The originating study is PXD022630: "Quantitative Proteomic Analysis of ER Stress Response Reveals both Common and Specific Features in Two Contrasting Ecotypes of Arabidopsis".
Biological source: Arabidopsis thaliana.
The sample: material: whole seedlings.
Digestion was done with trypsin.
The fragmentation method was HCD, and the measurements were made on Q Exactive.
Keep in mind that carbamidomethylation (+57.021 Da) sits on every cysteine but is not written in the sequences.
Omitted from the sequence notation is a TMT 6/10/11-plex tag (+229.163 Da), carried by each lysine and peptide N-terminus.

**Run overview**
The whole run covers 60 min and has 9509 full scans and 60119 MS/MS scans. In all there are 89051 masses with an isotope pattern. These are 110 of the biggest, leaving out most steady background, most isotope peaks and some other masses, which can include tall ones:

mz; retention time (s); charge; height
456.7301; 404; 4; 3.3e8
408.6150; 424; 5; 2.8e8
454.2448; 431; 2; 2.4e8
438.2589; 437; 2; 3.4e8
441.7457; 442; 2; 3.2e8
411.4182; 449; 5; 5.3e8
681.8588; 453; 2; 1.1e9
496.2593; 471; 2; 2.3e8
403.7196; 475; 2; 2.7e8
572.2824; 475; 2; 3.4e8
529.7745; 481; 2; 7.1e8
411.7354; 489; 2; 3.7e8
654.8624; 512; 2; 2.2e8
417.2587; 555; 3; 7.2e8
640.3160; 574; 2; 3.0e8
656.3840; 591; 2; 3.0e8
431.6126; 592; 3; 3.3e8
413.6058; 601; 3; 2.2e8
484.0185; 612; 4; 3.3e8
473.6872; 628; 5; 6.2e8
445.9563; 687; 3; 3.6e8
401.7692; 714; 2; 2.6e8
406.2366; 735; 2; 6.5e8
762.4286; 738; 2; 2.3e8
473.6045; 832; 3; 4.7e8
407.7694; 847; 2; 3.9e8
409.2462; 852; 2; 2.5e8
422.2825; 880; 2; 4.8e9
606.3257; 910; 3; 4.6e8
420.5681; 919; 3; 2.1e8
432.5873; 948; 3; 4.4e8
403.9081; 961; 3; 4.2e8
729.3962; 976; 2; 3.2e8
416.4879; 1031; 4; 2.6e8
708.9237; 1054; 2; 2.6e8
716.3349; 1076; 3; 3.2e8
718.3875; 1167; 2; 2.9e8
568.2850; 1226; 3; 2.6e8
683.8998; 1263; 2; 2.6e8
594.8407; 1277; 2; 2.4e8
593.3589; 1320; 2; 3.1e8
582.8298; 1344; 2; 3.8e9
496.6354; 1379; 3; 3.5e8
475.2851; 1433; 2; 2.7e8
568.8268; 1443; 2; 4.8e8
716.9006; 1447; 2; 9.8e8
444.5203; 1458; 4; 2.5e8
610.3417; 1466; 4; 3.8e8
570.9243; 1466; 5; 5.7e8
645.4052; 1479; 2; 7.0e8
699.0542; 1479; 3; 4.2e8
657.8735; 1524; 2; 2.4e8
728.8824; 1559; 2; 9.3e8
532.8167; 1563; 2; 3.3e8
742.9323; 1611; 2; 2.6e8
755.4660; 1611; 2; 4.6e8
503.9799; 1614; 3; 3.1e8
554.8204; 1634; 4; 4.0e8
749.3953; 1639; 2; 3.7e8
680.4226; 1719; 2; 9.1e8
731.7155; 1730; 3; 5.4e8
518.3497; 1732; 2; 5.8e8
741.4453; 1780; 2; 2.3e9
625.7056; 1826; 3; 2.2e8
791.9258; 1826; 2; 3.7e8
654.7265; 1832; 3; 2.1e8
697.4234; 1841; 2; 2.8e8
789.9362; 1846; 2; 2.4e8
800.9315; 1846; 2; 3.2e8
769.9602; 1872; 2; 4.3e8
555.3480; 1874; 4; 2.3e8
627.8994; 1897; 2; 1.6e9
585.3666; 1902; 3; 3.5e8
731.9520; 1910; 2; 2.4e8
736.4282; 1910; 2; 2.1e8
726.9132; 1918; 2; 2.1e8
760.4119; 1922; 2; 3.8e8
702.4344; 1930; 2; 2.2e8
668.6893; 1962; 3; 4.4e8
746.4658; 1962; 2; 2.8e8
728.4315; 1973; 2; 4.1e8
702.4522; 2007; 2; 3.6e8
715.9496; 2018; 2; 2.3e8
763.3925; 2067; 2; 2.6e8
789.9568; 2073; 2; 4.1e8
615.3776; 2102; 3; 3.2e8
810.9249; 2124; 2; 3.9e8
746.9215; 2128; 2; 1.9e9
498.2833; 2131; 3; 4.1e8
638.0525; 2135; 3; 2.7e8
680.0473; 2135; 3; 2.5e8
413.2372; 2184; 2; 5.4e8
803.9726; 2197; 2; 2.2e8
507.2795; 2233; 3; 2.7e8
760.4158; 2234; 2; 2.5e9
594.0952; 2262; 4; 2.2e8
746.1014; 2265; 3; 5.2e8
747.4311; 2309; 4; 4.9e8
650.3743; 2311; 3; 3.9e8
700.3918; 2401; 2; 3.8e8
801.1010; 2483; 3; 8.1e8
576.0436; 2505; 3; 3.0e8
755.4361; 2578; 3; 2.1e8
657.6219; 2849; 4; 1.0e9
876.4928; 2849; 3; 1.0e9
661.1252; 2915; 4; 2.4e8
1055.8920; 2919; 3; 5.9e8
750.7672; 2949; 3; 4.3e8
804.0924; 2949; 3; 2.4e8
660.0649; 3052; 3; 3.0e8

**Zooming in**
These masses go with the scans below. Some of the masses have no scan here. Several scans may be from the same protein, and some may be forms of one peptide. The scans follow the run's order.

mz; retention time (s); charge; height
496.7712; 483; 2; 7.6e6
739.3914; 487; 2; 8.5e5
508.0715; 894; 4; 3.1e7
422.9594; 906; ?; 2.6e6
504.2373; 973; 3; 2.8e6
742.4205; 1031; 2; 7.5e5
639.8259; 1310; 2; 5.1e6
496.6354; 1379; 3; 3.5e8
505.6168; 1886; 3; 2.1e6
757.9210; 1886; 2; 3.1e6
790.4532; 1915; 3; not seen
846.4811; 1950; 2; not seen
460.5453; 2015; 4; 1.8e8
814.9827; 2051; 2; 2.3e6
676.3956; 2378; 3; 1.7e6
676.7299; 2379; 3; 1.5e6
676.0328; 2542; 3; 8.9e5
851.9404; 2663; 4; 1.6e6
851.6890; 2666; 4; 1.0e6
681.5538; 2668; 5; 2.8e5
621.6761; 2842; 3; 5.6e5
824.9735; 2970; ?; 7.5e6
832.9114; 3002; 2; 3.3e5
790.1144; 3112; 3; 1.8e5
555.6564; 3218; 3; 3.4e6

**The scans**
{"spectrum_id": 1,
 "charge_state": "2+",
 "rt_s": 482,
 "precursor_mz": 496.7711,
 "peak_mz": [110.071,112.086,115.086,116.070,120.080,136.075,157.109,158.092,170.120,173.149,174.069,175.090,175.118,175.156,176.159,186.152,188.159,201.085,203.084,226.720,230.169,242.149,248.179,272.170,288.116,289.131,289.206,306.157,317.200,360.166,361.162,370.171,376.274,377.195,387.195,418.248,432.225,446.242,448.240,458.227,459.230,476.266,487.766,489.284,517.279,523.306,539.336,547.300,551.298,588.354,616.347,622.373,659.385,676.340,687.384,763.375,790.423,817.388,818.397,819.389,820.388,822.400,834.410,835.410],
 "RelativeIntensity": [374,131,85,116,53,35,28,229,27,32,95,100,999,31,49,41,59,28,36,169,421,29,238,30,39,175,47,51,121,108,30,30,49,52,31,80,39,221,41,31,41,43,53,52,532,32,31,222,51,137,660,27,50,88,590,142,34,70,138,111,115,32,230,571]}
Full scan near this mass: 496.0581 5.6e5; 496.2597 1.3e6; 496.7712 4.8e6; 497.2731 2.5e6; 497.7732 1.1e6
Candidate sequences: {"SEAVAMR": "very strong"}
Identified fragments: 112.09: imm R-NH3, 157.11: y1-H2O, 158.09: y1-NH3, 175.09: internal AM-CO, 175.12: y1, 201.09: internal EA, 203.08: internal AM, 230.17: tag ion, 242.15: internal AVA, 289.13: y2-NH3, 289.21: a1, 306.16: y2, 317.20: b1, 360.17: y3-NH3, 377.20: y3, 418.25: a2, 446.24: b2, 476.27: y4, 487.77: p-H2O++, 489.28: a3, 517.28: b3, 547.30: y5, 588.35: a4, 616.35: b4, 659.39: a5, 676.34: y6, 687.38: b5

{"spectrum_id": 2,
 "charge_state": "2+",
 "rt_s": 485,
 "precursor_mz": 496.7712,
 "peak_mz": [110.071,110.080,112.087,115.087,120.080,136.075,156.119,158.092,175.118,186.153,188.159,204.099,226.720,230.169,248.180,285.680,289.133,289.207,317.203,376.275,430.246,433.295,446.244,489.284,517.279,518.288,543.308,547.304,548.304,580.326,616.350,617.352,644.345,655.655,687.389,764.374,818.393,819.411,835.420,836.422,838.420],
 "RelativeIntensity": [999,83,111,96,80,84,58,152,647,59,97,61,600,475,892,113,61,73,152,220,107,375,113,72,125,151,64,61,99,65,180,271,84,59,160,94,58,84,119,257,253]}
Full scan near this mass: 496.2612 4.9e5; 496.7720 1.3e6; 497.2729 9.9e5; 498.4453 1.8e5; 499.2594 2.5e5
The same precursor as scan 1 and at about the same time. Shared peaks include scan 1's b1, b2, b3, b4, b5, y1 and y5.
Candidate sequences: {"SEAVAMR": "very strong"}
Identified fragments: 112.09: imm R-NH3, 158.09: y1-NH3, 175.12: y1, 230.17: tag ion, 289.13: y2-NH3, 289.21: a1, 317.20: b1, 446.24: b2, 489.28: a3, 517.28: b3, 547.30: y5, 616.35: b4, 687.39: b5

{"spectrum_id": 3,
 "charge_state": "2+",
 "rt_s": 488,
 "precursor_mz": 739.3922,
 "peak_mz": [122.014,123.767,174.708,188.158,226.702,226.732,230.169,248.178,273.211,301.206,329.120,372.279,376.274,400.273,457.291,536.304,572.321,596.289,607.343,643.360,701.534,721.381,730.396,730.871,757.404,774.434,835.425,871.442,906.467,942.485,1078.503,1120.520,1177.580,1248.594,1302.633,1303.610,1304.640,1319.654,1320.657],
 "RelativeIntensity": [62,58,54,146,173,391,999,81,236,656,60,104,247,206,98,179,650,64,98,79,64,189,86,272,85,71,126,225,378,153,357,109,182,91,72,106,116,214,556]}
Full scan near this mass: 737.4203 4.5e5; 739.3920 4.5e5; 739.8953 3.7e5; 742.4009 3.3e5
Candidate sequences: {"AVGDANNACK": "very strong"}
Identified fragments: 230.17: tag ion, 273.21: a1, 301.21: b1, 372.28: a2, 376.27: y1, 400.27: b2, 457.29: b3, 536.30: y2, 572.32: b4, 607.34: y3, 643.36: b5, 721.38: y4, 730.40: p-H2O++, 730.87: p-NH3++, 757.40: b6, 835.43: y5, 871.44: b7, 906.47: y6, 942.49: b8, 1078.50: y8, 1177.58: y9

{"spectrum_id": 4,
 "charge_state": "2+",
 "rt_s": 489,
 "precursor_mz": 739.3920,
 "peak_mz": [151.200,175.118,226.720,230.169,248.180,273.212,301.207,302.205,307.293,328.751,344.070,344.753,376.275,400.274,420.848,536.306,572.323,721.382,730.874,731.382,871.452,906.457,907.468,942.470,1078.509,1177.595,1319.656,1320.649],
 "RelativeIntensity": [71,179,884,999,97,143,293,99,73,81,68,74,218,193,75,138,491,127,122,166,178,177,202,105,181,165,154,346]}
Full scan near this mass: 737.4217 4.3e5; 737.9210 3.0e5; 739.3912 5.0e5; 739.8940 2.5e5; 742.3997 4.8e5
The same precursor as scan 3 and at about the same time. The peaks in common include that scan's b7, b8, y1, y2, y4, y6, y8 and y9.
Candidate sequences: {"AVGDANNACK": "very strong"}
Identified fragments: 230.17: tag ion, 273.21: a1, 301.21: b1, 302.21: b1 isotope, 376.28: y1, 400.27: b2, 536.31: y2, 572.32: b4, 721.38: y4, 730.87: p-NH3++, 731.38: p-NH3++ isotope, 871.45: b7, 906.46: y6, 907.47: y6 isotope, 942.47: b8, 1078.51: y8, 1177.60: y9

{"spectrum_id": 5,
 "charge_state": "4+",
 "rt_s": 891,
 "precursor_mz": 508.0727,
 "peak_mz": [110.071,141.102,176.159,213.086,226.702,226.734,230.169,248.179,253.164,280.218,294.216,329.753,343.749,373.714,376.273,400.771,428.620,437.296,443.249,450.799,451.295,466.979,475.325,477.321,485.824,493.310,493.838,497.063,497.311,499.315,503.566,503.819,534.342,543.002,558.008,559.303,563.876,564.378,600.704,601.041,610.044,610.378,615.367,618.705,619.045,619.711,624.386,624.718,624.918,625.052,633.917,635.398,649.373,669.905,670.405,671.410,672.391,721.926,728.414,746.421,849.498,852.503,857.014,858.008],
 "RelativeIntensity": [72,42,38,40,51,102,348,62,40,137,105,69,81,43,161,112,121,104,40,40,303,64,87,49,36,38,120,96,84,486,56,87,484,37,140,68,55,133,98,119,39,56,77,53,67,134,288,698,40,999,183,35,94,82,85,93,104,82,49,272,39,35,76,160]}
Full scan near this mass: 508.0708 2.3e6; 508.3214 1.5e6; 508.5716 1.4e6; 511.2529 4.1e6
Candidate sequences: {"KVNTLIRPDGTK": "very strong"}
Identified fragments: 213.09: internal PD, 230.17: tag ion, 294.22: b1++, 343.75: b2++, 373.71: y5++, 376.27: y1, 400.77: b3++, 428.62: b7+++, 443.25: y6-NH3++, 451.30: b4++, 477.32: y2, 499.32: b9+++, 503.57: p-H2O++++, 503.82: p-NH3++++, 534.34: y3, 564.38: b6++, 615.37: y9++, 633.92: b7-NH3++, 649.37: y4, 672.39: y10++, 721.93: y11++, 728.41: y5-H2O, 746.42: y5

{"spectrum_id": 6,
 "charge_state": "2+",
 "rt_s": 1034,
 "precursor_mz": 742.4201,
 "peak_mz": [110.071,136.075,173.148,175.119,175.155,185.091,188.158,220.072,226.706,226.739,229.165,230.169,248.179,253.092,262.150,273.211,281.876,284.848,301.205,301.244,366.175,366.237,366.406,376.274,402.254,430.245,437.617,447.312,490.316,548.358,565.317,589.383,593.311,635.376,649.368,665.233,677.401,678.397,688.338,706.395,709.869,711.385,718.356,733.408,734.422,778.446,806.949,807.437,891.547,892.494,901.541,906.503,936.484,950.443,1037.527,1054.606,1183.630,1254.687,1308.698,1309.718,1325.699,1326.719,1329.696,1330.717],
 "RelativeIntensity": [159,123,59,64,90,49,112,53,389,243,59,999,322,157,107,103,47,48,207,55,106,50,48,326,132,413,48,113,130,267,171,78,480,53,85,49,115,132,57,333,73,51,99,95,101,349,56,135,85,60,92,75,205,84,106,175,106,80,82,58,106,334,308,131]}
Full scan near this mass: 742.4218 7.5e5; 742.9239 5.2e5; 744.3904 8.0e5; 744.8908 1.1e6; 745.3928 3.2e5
Candidate sequences: {"AEYITETAK": "very strong"}
Identified fragments: 136.08: imm Y, 230.17: tag ion, 273.21: a1, 301.21: b1, 376.27: y1, 402.25: a2, 430.25: b2, 447.31: y2, 548.36: y3, 565.32: a3, 593.31: b3, 677.40: y4, 678.40: a4, 706.40: b4, 733.41: p-H2O++, 778.45: y5, 807.44: b5, 891.55: y6, 936.48: b6, 1037.53: b7, 1054.61: y7, 1183.63: y8

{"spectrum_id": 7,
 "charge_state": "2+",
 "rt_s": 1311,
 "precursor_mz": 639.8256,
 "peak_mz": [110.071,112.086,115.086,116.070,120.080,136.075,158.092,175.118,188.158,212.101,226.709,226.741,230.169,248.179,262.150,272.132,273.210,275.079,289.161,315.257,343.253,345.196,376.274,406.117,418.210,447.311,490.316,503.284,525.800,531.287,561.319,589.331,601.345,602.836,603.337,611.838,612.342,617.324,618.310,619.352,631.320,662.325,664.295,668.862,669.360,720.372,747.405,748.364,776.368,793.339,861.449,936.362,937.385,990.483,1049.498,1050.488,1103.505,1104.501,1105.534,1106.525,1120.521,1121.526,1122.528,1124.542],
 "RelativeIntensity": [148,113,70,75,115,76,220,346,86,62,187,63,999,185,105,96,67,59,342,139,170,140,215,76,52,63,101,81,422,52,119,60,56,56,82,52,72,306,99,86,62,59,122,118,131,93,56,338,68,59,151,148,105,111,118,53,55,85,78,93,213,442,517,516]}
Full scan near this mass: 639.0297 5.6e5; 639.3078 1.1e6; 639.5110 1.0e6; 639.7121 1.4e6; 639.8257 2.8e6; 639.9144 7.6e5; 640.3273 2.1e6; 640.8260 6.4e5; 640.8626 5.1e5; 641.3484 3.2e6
Candidate sequences: {"LCNMLEGGR": "very strong"}
Identified fragments: 112.09: imm R-NH3, 158.09: y1-NH3, 175.12: y1, 230.17: tag ion, 272.13: y3-NH3, 289.16: y3, 315.26: a1, 343.25: b1, 406.12: internal CNM, 503.28: b2, 531.29: y5, 589.33: a3, 617.32: b3, 662.33: y6, 720.37: a4, 748.36: b4, 776.37: y7, 861.45: b5, 990.48: b6

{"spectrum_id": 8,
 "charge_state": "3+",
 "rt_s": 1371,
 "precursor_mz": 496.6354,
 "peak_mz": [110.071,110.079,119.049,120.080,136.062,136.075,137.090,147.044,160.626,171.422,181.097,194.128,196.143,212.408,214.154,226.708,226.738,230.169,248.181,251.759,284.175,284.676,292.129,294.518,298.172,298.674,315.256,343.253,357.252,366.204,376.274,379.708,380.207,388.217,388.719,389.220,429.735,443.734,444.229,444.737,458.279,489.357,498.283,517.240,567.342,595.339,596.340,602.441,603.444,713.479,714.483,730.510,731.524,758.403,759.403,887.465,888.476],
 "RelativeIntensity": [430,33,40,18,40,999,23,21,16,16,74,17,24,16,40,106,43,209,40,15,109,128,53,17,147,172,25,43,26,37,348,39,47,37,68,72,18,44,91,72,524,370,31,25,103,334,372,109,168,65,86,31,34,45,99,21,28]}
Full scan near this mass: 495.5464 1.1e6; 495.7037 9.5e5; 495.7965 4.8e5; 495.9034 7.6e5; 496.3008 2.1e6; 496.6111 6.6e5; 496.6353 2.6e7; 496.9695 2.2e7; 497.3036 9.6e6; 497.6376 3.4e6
Candidate sequences: {"LDHYQILK": "very strong"}
Identified fragments: 110.07: imm H, 136.08: imm Y, 230.17: tag ion, 292.13: internal YQ, 298.17: b3++, 315.26: a1, 343.25: b1, 376.27: y1, 379.71: b4++, 443.73: b5++, 458.28: b2, 489.36: y2, 567.34: a3, 595.34: b3, 602.44: y3, 713.48: y4-NH3, 758.40: b4

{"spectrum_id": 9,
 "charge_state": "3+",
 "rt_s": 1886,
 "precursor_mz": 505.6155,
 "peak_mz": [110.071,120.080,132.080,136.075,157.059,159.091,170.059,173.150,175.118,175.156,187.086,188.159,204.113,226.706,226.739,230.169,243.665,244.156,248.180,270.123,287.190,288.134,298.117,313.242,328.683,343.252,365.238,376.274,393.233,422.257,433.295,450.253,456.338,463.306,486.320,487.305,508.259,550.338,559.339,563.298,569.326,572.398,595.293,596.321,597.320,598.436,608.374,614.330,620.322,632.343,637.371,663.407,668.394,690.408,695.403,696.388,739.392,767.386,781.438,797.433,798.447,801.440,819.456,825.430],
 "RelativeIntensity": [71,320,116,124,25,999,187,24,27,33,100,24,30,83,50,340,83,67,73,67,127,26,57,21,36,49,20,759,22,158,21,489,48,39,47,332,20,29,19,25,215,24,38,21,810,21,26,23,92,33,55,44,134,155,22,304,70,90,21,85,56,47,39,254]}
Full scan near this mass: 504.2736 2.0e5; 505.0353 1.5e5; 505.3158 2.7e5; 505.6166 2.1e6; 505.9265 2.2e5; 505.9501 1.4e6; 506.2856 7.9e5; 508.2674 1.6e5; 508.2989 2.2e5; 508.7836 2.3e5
Candidate sequences: {"GYFVEWQK": "strong"}
Identified fragments: 120.08: imm F, 136.08: imm Y, 159.09: imm W, 230.17: tag ion, 244.16: y2-NH3++, 287.19: b1, 376.27: y1, 422.26: a2, 450.25: b2, 486.32: y2-H2O, 487.31: y2-NH3, 569.33: a3, 597.32: b3, 668.39: a4, 690.41: y3, 696.39: b4, 797.43: a5, 798.45: a5 isotope, 801.44: y4-H2O, 819.46: y4, 825.43: b5

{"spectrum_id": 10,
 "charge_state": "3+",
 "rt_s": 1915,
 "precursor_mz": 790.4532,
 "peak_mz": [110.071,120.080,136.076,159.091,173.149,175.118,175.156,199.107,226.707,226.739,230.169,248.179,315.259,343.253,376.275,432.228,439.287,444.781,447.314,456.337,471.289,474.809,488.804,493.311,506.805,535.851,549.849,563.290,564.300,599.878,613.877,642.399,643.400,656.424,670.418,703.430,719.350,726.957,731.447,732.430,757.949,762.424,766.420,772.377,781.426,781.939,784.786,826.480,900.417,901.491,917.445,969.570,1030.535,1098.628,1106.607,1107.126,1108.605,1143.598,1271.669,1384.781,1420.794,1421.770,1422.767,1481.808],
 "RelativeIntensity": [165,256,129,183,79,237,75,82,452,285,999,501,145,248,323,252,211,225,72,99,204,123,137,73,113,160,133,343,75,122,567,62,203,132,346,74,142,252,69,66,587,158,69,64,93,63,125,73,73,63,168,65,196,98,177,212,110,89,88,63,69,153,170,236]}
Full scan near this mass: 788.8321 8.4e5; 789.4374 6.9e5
Candidate sequences: {"SDVKPLQIIQPEGPSFR": "very strong"}
Identified fragments: 120.08: imm F, 175.12: y1, 230.17: tag ion, 432.23: b2, 444.78: b4++, 493.31: b5++, 549.85: b6++, 563.29: y5, 564.30: y5 isotope, 613.88: b7++, 670.42: b8++, 726.96: b9++, 784.79: p-NH3+++, 900.42: y8-NH3, 917.45: y8, 969.57: y15++, 1030.54: y9, 1271.67: y11, 1481.81: y13

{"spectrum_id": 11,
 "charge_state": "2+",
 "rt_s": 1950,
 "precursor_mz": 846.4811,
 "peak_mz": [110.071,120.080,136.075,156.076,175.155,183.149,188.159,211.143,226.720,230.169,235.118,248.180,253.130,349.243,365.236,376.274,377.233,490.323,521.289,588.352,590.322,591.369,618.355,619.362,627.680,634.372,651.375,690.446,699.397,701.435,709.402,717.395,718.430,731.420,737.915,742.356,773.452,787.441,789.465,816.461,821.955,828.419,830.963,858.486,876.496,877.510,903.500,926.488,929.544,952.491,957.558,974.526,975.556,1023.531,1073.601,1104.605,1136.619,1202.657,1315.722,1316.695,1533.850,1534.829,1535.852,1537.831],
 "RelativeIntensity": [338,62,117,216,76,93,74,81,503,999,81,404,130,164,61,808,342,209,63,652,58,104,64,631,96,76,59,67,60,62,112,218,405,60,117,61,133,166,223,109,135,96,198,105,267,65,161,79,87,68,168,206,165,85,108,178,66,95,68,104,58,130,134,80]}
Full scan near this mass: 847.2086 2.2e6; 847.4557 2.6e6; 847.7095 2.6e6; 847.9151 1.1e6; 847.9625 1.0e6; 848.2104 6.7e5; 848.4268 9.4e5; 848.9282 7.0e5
Candidate sequences: {"FIEVASVEPDK": "very strong"}
Identified fragments: 120.08: imm F, 230.17: tag ion, 349.24: a1, 376.27: y1, 377.23: b1, 490.32: b2, 588.35: y3, 591.37: a3, 619.36: b3, 717.40: y4, 718.43: b4, 789.47: b5, 816.46: y5, 858.49: b6-H2O, 876.50: b6, 877.51: b6 isotope, 903.50: y6, 957.56: b7-H2O, 974.53: y7, 975.56: b7, 1073.60: y8, 1104.61: b8, 1315.72: y10, 1316.70: b10

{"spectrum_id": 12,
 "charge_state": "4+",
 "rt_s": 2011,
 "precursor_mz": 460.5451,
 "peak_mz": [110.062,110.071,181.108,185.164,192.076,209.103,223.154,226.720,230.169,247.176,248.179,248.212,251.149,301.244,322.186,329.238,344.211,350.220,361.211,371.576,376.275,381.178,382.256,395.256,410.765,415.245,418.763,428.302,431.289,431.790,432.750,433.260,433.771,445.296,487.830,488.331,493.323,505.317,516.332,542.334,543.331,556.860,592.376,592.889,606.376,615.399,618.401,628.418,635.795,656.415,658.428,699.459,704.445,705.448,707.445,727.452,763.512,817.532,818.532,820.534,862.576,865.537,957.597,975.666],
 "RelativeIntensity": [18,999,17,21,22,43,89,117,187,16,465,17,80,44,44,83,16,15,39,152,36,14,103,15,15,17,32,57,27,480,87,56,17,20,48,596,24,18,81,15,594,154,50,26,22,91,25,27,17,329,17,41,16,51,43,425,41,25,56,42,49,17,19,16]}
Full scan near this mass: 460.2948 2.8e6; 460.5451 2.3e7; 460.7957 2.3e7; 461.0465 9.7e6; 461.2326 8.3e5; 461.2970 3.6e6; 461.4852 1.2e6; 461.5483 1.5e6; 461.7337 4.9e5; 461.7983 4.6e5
Candidate sequences: not identified

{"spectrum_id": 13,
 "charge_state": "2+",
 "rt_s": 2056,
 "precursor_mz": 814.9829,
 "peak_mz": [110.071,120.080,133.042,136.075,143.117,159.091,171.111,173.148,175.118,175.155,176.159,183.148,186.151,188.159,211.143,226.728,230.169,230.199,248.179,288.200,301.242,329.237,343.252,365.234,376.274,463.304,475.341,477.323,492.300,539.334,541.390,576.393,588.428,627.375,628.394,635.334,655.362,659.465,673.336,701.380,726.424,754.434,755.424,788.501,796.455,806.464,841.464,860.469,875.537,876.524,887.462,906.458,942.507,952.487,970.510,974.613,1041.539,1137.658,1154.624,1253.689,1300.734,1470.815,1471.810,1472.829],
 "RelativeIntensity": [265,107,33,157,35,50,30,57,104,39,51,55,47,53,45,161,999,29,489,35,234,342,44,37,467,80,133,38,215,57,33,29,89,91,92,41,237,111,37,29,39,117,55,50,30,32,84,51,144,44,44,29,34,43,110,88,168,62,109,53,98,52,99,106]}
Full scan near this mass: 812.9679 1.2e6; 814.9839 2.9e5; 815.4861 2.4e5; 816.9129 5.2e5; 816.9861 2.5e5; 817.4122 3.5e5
Candidate sequences: {"VYYVSEALVK": "very strong"}
Identified fragments: 136.08: imm Y, 230.17: tag ion, 301.24: a1, 329.24: b1, 376.27: y1, 475.34: y2, 492.30: b2, 588.43: y3, 627.38: a3, 655.36: b3, 659.47: y4, 754.43: b4, 755.42: b4 isotope, 788.50: y5, 806.46: p-NH3++, 841.46: b5, 875.54: y6, 942.51: a6, 952.49: b6-H2O, 970.51: b6, 974.61: y7, 1041.54: b7, 1137.66: y8, 1154.62: b8, 1253.69: b9, 1300.73: y9

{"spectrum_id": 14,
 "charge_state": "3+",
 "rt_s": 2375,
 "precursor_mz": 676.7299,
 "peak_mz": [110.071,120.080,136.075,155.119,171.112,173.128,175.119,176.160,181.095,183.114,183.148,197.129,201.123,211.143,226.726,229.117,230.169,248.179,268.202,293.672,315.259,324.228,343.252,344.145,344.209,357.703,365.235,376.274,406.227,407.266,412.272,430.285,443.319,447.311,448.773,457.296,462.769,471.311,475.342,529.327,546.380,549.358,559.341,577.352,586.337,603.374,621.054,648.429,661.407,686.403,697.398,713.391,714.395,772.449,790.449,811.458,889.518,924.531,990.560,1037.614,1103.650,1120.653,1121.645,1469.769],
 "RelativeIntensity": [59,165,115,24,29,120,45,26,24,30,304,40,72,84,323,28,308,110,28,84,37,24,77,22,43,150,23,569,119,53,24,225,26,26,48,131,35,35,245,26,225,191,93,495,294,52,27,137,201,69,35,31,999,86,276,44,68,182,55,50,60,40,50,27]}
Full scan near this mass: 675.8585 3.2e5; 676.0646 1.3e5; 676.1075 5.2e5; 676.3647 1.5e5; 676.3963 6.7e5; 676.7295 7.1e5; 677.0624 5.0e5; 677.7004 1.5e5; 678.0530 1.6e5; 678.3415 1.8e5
Candidate sequences: {"NLEQPILTVEDAVK as its M+1 isotope": "very strong"}
Identified fragments: 171.11: internal AV, 173.13: internal TV-CO, 183.11: internal TV-H2O, 183.15: internal PI-CO, 201.12: internal TV, 211.14: internal PI, 229.12: internal VE, 230.17: tag ion, 324.23: internal PIL, 344.15: internal VED, 344.21: b1, 376.27: y1, 457.30: b2, 475.34: y2, 546.38: y3, 586.34: b3, 661.41: y4, 686.40: a4, 714.40: b4, 790.45: y5, 889.52: y6, 924.53: b6, 990.56: y7, 1037.61: b7, 1103.65: y8, 1120.65: b8-H2O, 1121.65: b8-NH3

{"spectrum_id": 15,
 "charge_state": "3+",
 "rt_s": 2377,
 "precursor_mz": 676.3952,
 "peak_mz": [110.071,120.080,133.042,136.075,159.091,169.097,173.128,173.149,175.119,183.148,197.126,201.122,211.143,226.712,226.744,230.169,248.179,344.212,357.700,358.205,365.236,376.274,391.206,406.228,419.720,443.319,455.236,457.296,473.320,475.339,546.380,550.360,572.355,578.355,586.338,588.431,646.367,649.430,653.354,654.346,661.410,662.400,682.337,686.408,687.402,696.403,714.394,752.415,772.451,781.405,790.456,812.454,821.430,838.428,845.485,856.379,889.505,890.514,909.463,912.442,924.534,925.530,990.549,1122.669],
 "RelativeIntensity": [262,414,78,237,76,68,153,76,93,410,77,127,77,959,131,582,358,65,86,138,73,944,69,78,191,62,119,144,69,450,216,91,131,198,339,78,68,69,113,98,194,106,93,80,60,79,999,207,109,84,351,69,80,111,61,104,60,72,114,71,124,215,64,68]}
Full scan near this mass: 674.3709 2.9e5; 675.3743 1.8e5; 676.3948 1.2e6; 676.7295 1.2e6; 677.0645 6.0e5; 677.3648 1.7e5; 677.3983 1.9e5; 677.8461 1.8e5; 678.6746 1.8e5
Candidate sequences: {"NLEQPILTVEDAVK": "very strong"}
Identified fragments: 230.17: tag ion, 344.21: b1, 376.27: y1, 457.30: b2, 475.34: y2, 546.38: y3, 586.34: b3, 661.41: y4, 686.41: a4, 687.40: a4 isotope, 714.39: b4, 790.46: y5, 889.51: y6, 924.53: b6, 990.55: y7
Probable second peptide in the scan: M(+15.99)ASFVGAM(+15.99)AISDLVK (3+, m/z 677.37): 588.43: y3, 682.34: b4, 781.41: b5, 838.43: b6, 909.46: b7

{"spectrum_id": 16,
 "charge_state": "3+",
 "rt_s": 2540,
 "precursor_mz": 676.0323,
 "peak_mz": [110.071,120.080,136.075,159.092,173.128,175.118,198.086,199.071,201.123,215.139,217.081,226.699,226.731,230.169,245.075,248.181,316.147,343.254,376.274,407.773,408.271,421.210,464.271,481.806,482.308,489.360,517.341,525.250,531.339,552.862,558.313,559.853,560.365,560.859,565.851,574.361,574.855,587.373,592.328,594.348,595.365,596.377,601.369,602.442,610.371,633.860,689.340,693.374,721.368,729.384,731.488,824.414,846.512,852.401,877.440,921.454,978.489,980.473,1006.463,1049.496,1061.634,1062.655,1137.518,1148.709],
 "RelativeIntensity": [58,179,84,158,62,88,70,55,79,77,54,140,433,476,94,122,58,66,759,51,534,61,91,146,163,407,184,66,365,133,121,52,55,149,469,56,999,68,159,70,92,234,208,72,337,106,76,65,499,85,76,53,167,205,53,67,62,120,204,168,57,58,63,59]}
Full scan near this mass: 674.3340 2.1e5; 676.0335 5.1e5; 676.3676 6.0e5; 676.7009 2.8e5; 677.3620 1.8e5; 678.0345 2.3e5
Candidate sequences: {"YAQEMQSIDELLK": "very strong"}
Identified fragments: 136.08: imm Y, 230.17: tag ion, 316.15: internal SID, 376.27: y1, 464.27: b2, 489.36: y2, 592.33: b3, 602.44: y3, 693.37: a4, 721.37: b4, 731.49: y4, 824.41: a5, 846.51: y5, 852.40: b5, 980.47: b6, 1049.50: b7-H2O

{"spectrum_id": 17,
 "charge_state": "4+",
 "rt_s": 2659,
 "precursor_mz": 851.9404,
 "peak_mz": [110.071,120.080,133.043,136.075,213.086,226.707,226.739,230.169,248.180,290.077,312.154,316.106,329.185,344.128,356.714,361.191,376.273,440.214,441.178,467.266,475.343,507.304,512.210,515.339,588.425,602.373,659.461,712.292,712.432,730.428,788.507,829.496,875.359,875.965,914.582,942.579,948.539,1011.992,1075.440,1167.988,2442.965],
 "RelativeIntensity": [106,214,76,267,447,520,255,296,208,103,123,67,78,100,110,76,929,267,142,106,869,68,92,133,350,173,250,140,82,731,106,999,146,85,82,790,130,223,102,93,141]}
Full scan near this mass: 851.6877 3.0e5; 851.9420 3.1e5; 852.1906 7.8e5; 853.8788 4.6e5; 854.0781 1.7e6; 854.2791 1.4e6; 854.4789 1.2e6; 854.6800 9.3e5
Candidate sequences: {"VVSSQVIPDVQPPMDAAEYAECEAIVK as its M+1 isotope": "strong"}
Identified fragments: 133.04: imm C(cam), 136.08: imm Y, 213.09: internal PD, 230.17: tag ion, 290.08: internal EC, 312.15: internal PDV, 344.13: internal PMD, 376.27: y1, 440.21: internal PDVQ, 441.18: internal PPMD, 475.34: y2, 512.21: internal PPMDA, 515.34: b3, 588.43: y3, 602.37: b4, 659.46: y4, 730.43: b5, 788.51: y5, 829.50: b6, 914.58: a7, 942.58: b7, 948.54: y6, 1011.99: y16++

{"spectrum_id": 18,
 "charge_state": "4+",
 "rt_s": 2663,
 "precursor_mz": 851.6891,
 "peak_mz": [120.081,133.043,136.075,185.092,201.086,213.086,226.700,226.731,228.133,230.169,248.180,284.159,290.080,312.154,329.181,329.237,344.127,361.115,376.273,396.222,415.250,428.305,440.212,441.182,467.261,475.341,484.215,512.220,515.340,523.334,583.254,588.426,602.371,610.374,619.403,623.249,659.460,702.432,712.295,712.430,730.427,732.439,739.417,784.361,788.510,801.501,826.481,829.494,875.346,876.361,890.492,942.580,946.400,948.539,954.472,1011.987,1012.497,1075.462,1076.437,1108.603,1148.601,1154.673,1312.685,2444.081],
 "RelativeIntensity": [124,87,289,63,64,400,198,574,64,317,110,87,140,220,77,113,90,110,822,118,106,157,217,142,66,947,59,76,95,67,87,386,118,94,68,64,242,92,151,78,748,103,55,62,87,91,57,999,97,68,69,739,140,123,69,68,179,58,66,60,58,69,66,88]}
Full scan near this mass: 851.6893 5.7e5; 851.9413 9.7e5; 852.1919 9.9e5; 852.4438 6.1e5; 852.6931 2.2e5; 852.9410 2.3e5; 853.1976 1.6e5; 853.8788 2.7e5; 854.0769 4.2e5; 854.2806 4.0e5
Candidate sequences: {"VVSSQVIPDVQPPMDAAEYAECEAIVK": "very strong"}
Identified fragments: 133.04: imm C(cam), 136.08: imm Y, 185.09: internal PD-CO, 201.09: internal AE, 213.09: internal PD, 228.13: internal QV, 230.17: tag ion, 290.08: internal EC, 312.15: internal PDV, 329.24: b1, 344.13: internal PMD, 361.12: internal AEC, 376.27: y1, 428.31: b2, 440.21: internal PDVQ, 441.18: internal PPMD, 475.34: y2, 512.22: internal PPMDA, 515.34: b3, 583.25: internal PPMDAA, 588.43: y3, 602.37: b4, 659.46: y4, 702.43: a5, 730.43: b5, 788.51: y5, 801.50: a6, 829.49: b6, 942.58: b7, 948.54: y6, 1011.99: y16++, 1148.60: y8, 1154.67: b9

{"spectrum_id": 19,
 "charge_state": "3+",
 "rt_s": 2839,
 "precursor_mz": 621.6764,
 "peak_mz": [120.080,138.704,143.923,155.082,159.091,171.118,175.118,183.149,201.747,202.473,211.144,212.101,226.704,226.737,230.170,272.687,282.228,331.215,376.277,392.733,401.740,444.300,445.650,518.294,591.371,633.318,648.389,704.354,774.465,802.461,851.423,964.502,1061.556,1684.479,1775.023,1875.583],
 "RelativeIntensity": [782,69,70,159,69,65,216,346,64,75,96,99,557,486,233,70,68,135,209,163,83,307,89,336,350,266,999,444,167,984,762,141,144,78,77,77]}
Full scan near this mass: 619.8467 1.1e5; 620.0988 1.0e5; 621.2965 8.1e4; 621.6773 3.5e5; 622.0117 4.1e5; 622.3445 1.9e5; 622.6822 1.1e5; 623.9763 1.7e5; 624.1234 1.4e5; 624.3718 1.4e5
Candidate sequences: {"TLFGPGPLFADELTR": "very strong"}
Identified fragments: 120.08: imm F, 155.08: internal GP, 175.12: y1, 183.15: internal PL-CO, 211.14: internal PL, 212.10: internal GPG, 230.17: tag ion, 331.22: b1, 444.30: b2, 518.29: y4, 591.37: b3, 633.32: y5, 648.39: b4, 704.35: y6, 774.47: a6, 802.46: b6, 851.42: y7, 964.50: y8, 1061.56: y9

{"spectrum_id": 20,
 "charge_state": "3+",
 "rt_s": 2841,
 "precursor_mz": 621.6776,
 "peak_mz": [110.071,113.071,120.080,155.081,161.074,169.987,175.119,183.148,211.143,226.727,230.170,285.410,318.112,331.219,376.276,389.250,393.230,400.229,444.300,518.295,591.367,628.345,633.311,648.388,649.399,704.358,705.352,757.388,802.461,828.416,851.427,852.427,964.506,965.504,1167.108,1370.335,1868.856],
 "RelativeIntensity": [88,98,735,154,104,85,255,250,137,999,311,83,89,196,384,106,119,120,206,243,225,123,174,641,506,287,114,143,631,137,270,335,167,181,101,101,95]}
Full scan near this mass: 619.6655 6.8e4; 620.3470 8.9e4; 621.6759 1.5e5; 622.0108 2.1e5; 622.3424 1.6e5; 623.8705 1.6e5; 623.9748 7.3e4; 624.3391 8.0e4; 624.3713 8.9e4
The same precursor as scan 19 and at about the same time. The peaks in common include scan 19's b4, b6, y1, y4, y5, y6, y7 and y8.
Candidate sequences: {"TLFGPGPLFADELTR": "very strong"}
Identified fragments: 120.08: imm F, 155.08: internal GP, 175.12: y1, 183.15: internal PL-CO, 211.14: internal PL, 230.17: tag ion, 331.22: b1, 389.25: y3, 444.30: b2, 518.30: y4, 591.37: b3, 633.31: y5, 648.39: b4, 649.40: b4 isotope, 704.36: y6, 705.35: y6 isotope, 802.46: b6, 851.43: y7, 964.51: y8, 965.50: y8 isotope

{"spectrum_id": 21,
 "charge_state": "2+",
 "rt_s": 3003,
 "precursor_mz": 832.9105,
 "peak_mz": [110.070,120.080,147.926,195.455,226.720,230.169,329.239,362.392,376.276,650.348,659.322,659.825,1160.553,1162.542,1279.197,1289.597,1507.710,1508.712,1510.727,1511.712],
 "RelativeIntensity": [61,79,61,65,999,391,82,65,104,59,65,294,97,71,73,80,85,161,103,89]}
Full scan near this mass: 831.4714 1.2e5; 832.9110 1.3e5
Candidate sequences: not identified

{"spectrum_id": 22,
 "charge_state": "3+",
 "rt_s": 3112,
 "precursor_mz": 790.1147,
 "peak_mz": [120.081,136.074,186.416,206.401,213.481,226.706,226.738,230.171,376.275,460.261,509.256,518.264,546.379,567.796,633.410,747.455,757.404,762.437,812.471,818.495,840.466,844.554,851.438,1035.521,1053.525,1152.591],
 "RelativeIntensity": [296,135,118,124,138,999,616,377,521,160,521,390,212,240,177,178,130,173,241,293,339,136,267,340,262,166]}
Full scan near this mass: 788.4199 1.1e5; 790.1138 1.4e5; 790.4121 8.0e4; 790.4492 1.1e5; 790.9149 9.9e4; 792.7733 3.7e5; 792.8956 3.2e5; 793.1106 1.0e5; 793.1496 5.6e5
Candidate sequences: {"LYDTETTVLTALANSGIK": "strong"}
Identified fragments: 136.07: imm Y, 230.17: tag ion, 376.28: y1, 546.38: y3, 633.41: y4, 747.46: y5, 818.50: y6, 851.44: b5, 1035.52: b7-H2O, 1053.53: b7, 1152.59: b8

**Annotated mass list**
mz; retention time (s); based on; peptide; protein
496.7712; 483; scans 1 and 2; SEAVAMR; CuAOzeta (or a close relative)
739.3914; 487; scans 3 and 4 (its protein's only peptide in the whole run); AVGDANNACK; DGR2 (rests on one peptide)
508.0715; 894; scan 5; KVNTLIRPDGTK; RPL23AA (or a close relative)
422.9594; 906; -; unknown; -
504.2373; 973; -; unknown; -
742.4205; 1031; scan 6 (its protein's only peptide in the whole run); AEYITETAK; APUM23 (rests on one peptide)
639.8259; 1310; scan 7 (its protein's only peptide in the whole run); LCNMLEGGR; Carboxyvinyl-carboxyphosphonate phosphorylmutase, chloroplastic (A0A5S9VFC2) (rests on one peptide)
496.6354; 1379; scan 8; LDHYQILK; RPL23AA (or a close relative)
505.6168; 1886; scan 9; GYFVEWQK; CuAOzeta
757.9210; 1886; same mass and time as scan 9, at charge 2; GYFVEWQK; CuAOzeta
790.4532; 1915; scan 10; SDVKPLQIIQPEGPSFR; CuAOzeta
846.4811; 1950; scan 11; FIEVASVEPDK; CuAOzeta
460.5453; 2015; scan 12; unknown; -
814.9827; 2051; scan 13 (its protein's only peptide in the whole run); VYYVSEALVK; 60S ribosome subunit biogenesis protein NIP7 homolog (A0A178UZN8) (rests on one peptide)
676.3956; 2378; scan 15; NLEQPILTVEDAVK; AAO3
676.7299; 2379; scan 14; NLEQPILTVEDAVK as its M+1 isotope; AAO3
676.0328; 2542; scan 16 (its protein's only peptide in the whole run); YAQEMQSIDELLK; ATJ16 (rests on one peptide)
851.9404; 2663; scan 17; VVSSQVIPDVQPPMDAAEYAECEAIVK as its M+1 isotope; CuAOzeta
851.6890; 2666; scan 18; VVSSQVIPDVQPPMDAAEYAECEAIVK; CuAOzeta
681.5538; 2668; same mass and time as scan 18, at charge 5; VVSSQVIPDVQPPMDAAEYAECEAIVK; CuAOzeta
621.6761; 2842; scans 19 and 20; TLFGPGPLFADELTR; AAO3
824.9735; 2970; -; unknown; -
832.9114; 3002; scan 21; unknown; -
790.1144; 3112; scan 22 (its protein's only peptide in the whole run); LYDTETTVLTALANSGIK; glucan endo-1,3-beta-D-glucosidase (Q9FLP4) (rests on one peptide)
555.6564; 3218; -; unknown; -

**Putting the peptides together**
- Scans 1, 2, 9, 10, 11, 17 and 18: 5 peptides of Amine oxidase [copper-containing] zeta, peroxisomal (CuAOzeta, Q8L866). These scans cover residues 112-122, 194-220, 329-345, 348-355 and 598-604 of its 776 residues. 1 of the peptides could also come from a close relative.
- Scans 5 and 8: 2 peptides of Large ribosomal subunit protein uL23z (RPL23AA, Q8LD46). These scans cover residues 69-76 and 121-132 of its 154 residues. Each could also come from a close relative.
- Scans 14, 15, 19 and 20: 2 peptides of Abscisic-aldehyde oxidase (AAO3, Q7G9P4). These scans cover residues 643-657 and 689-702 of its 1332 residues.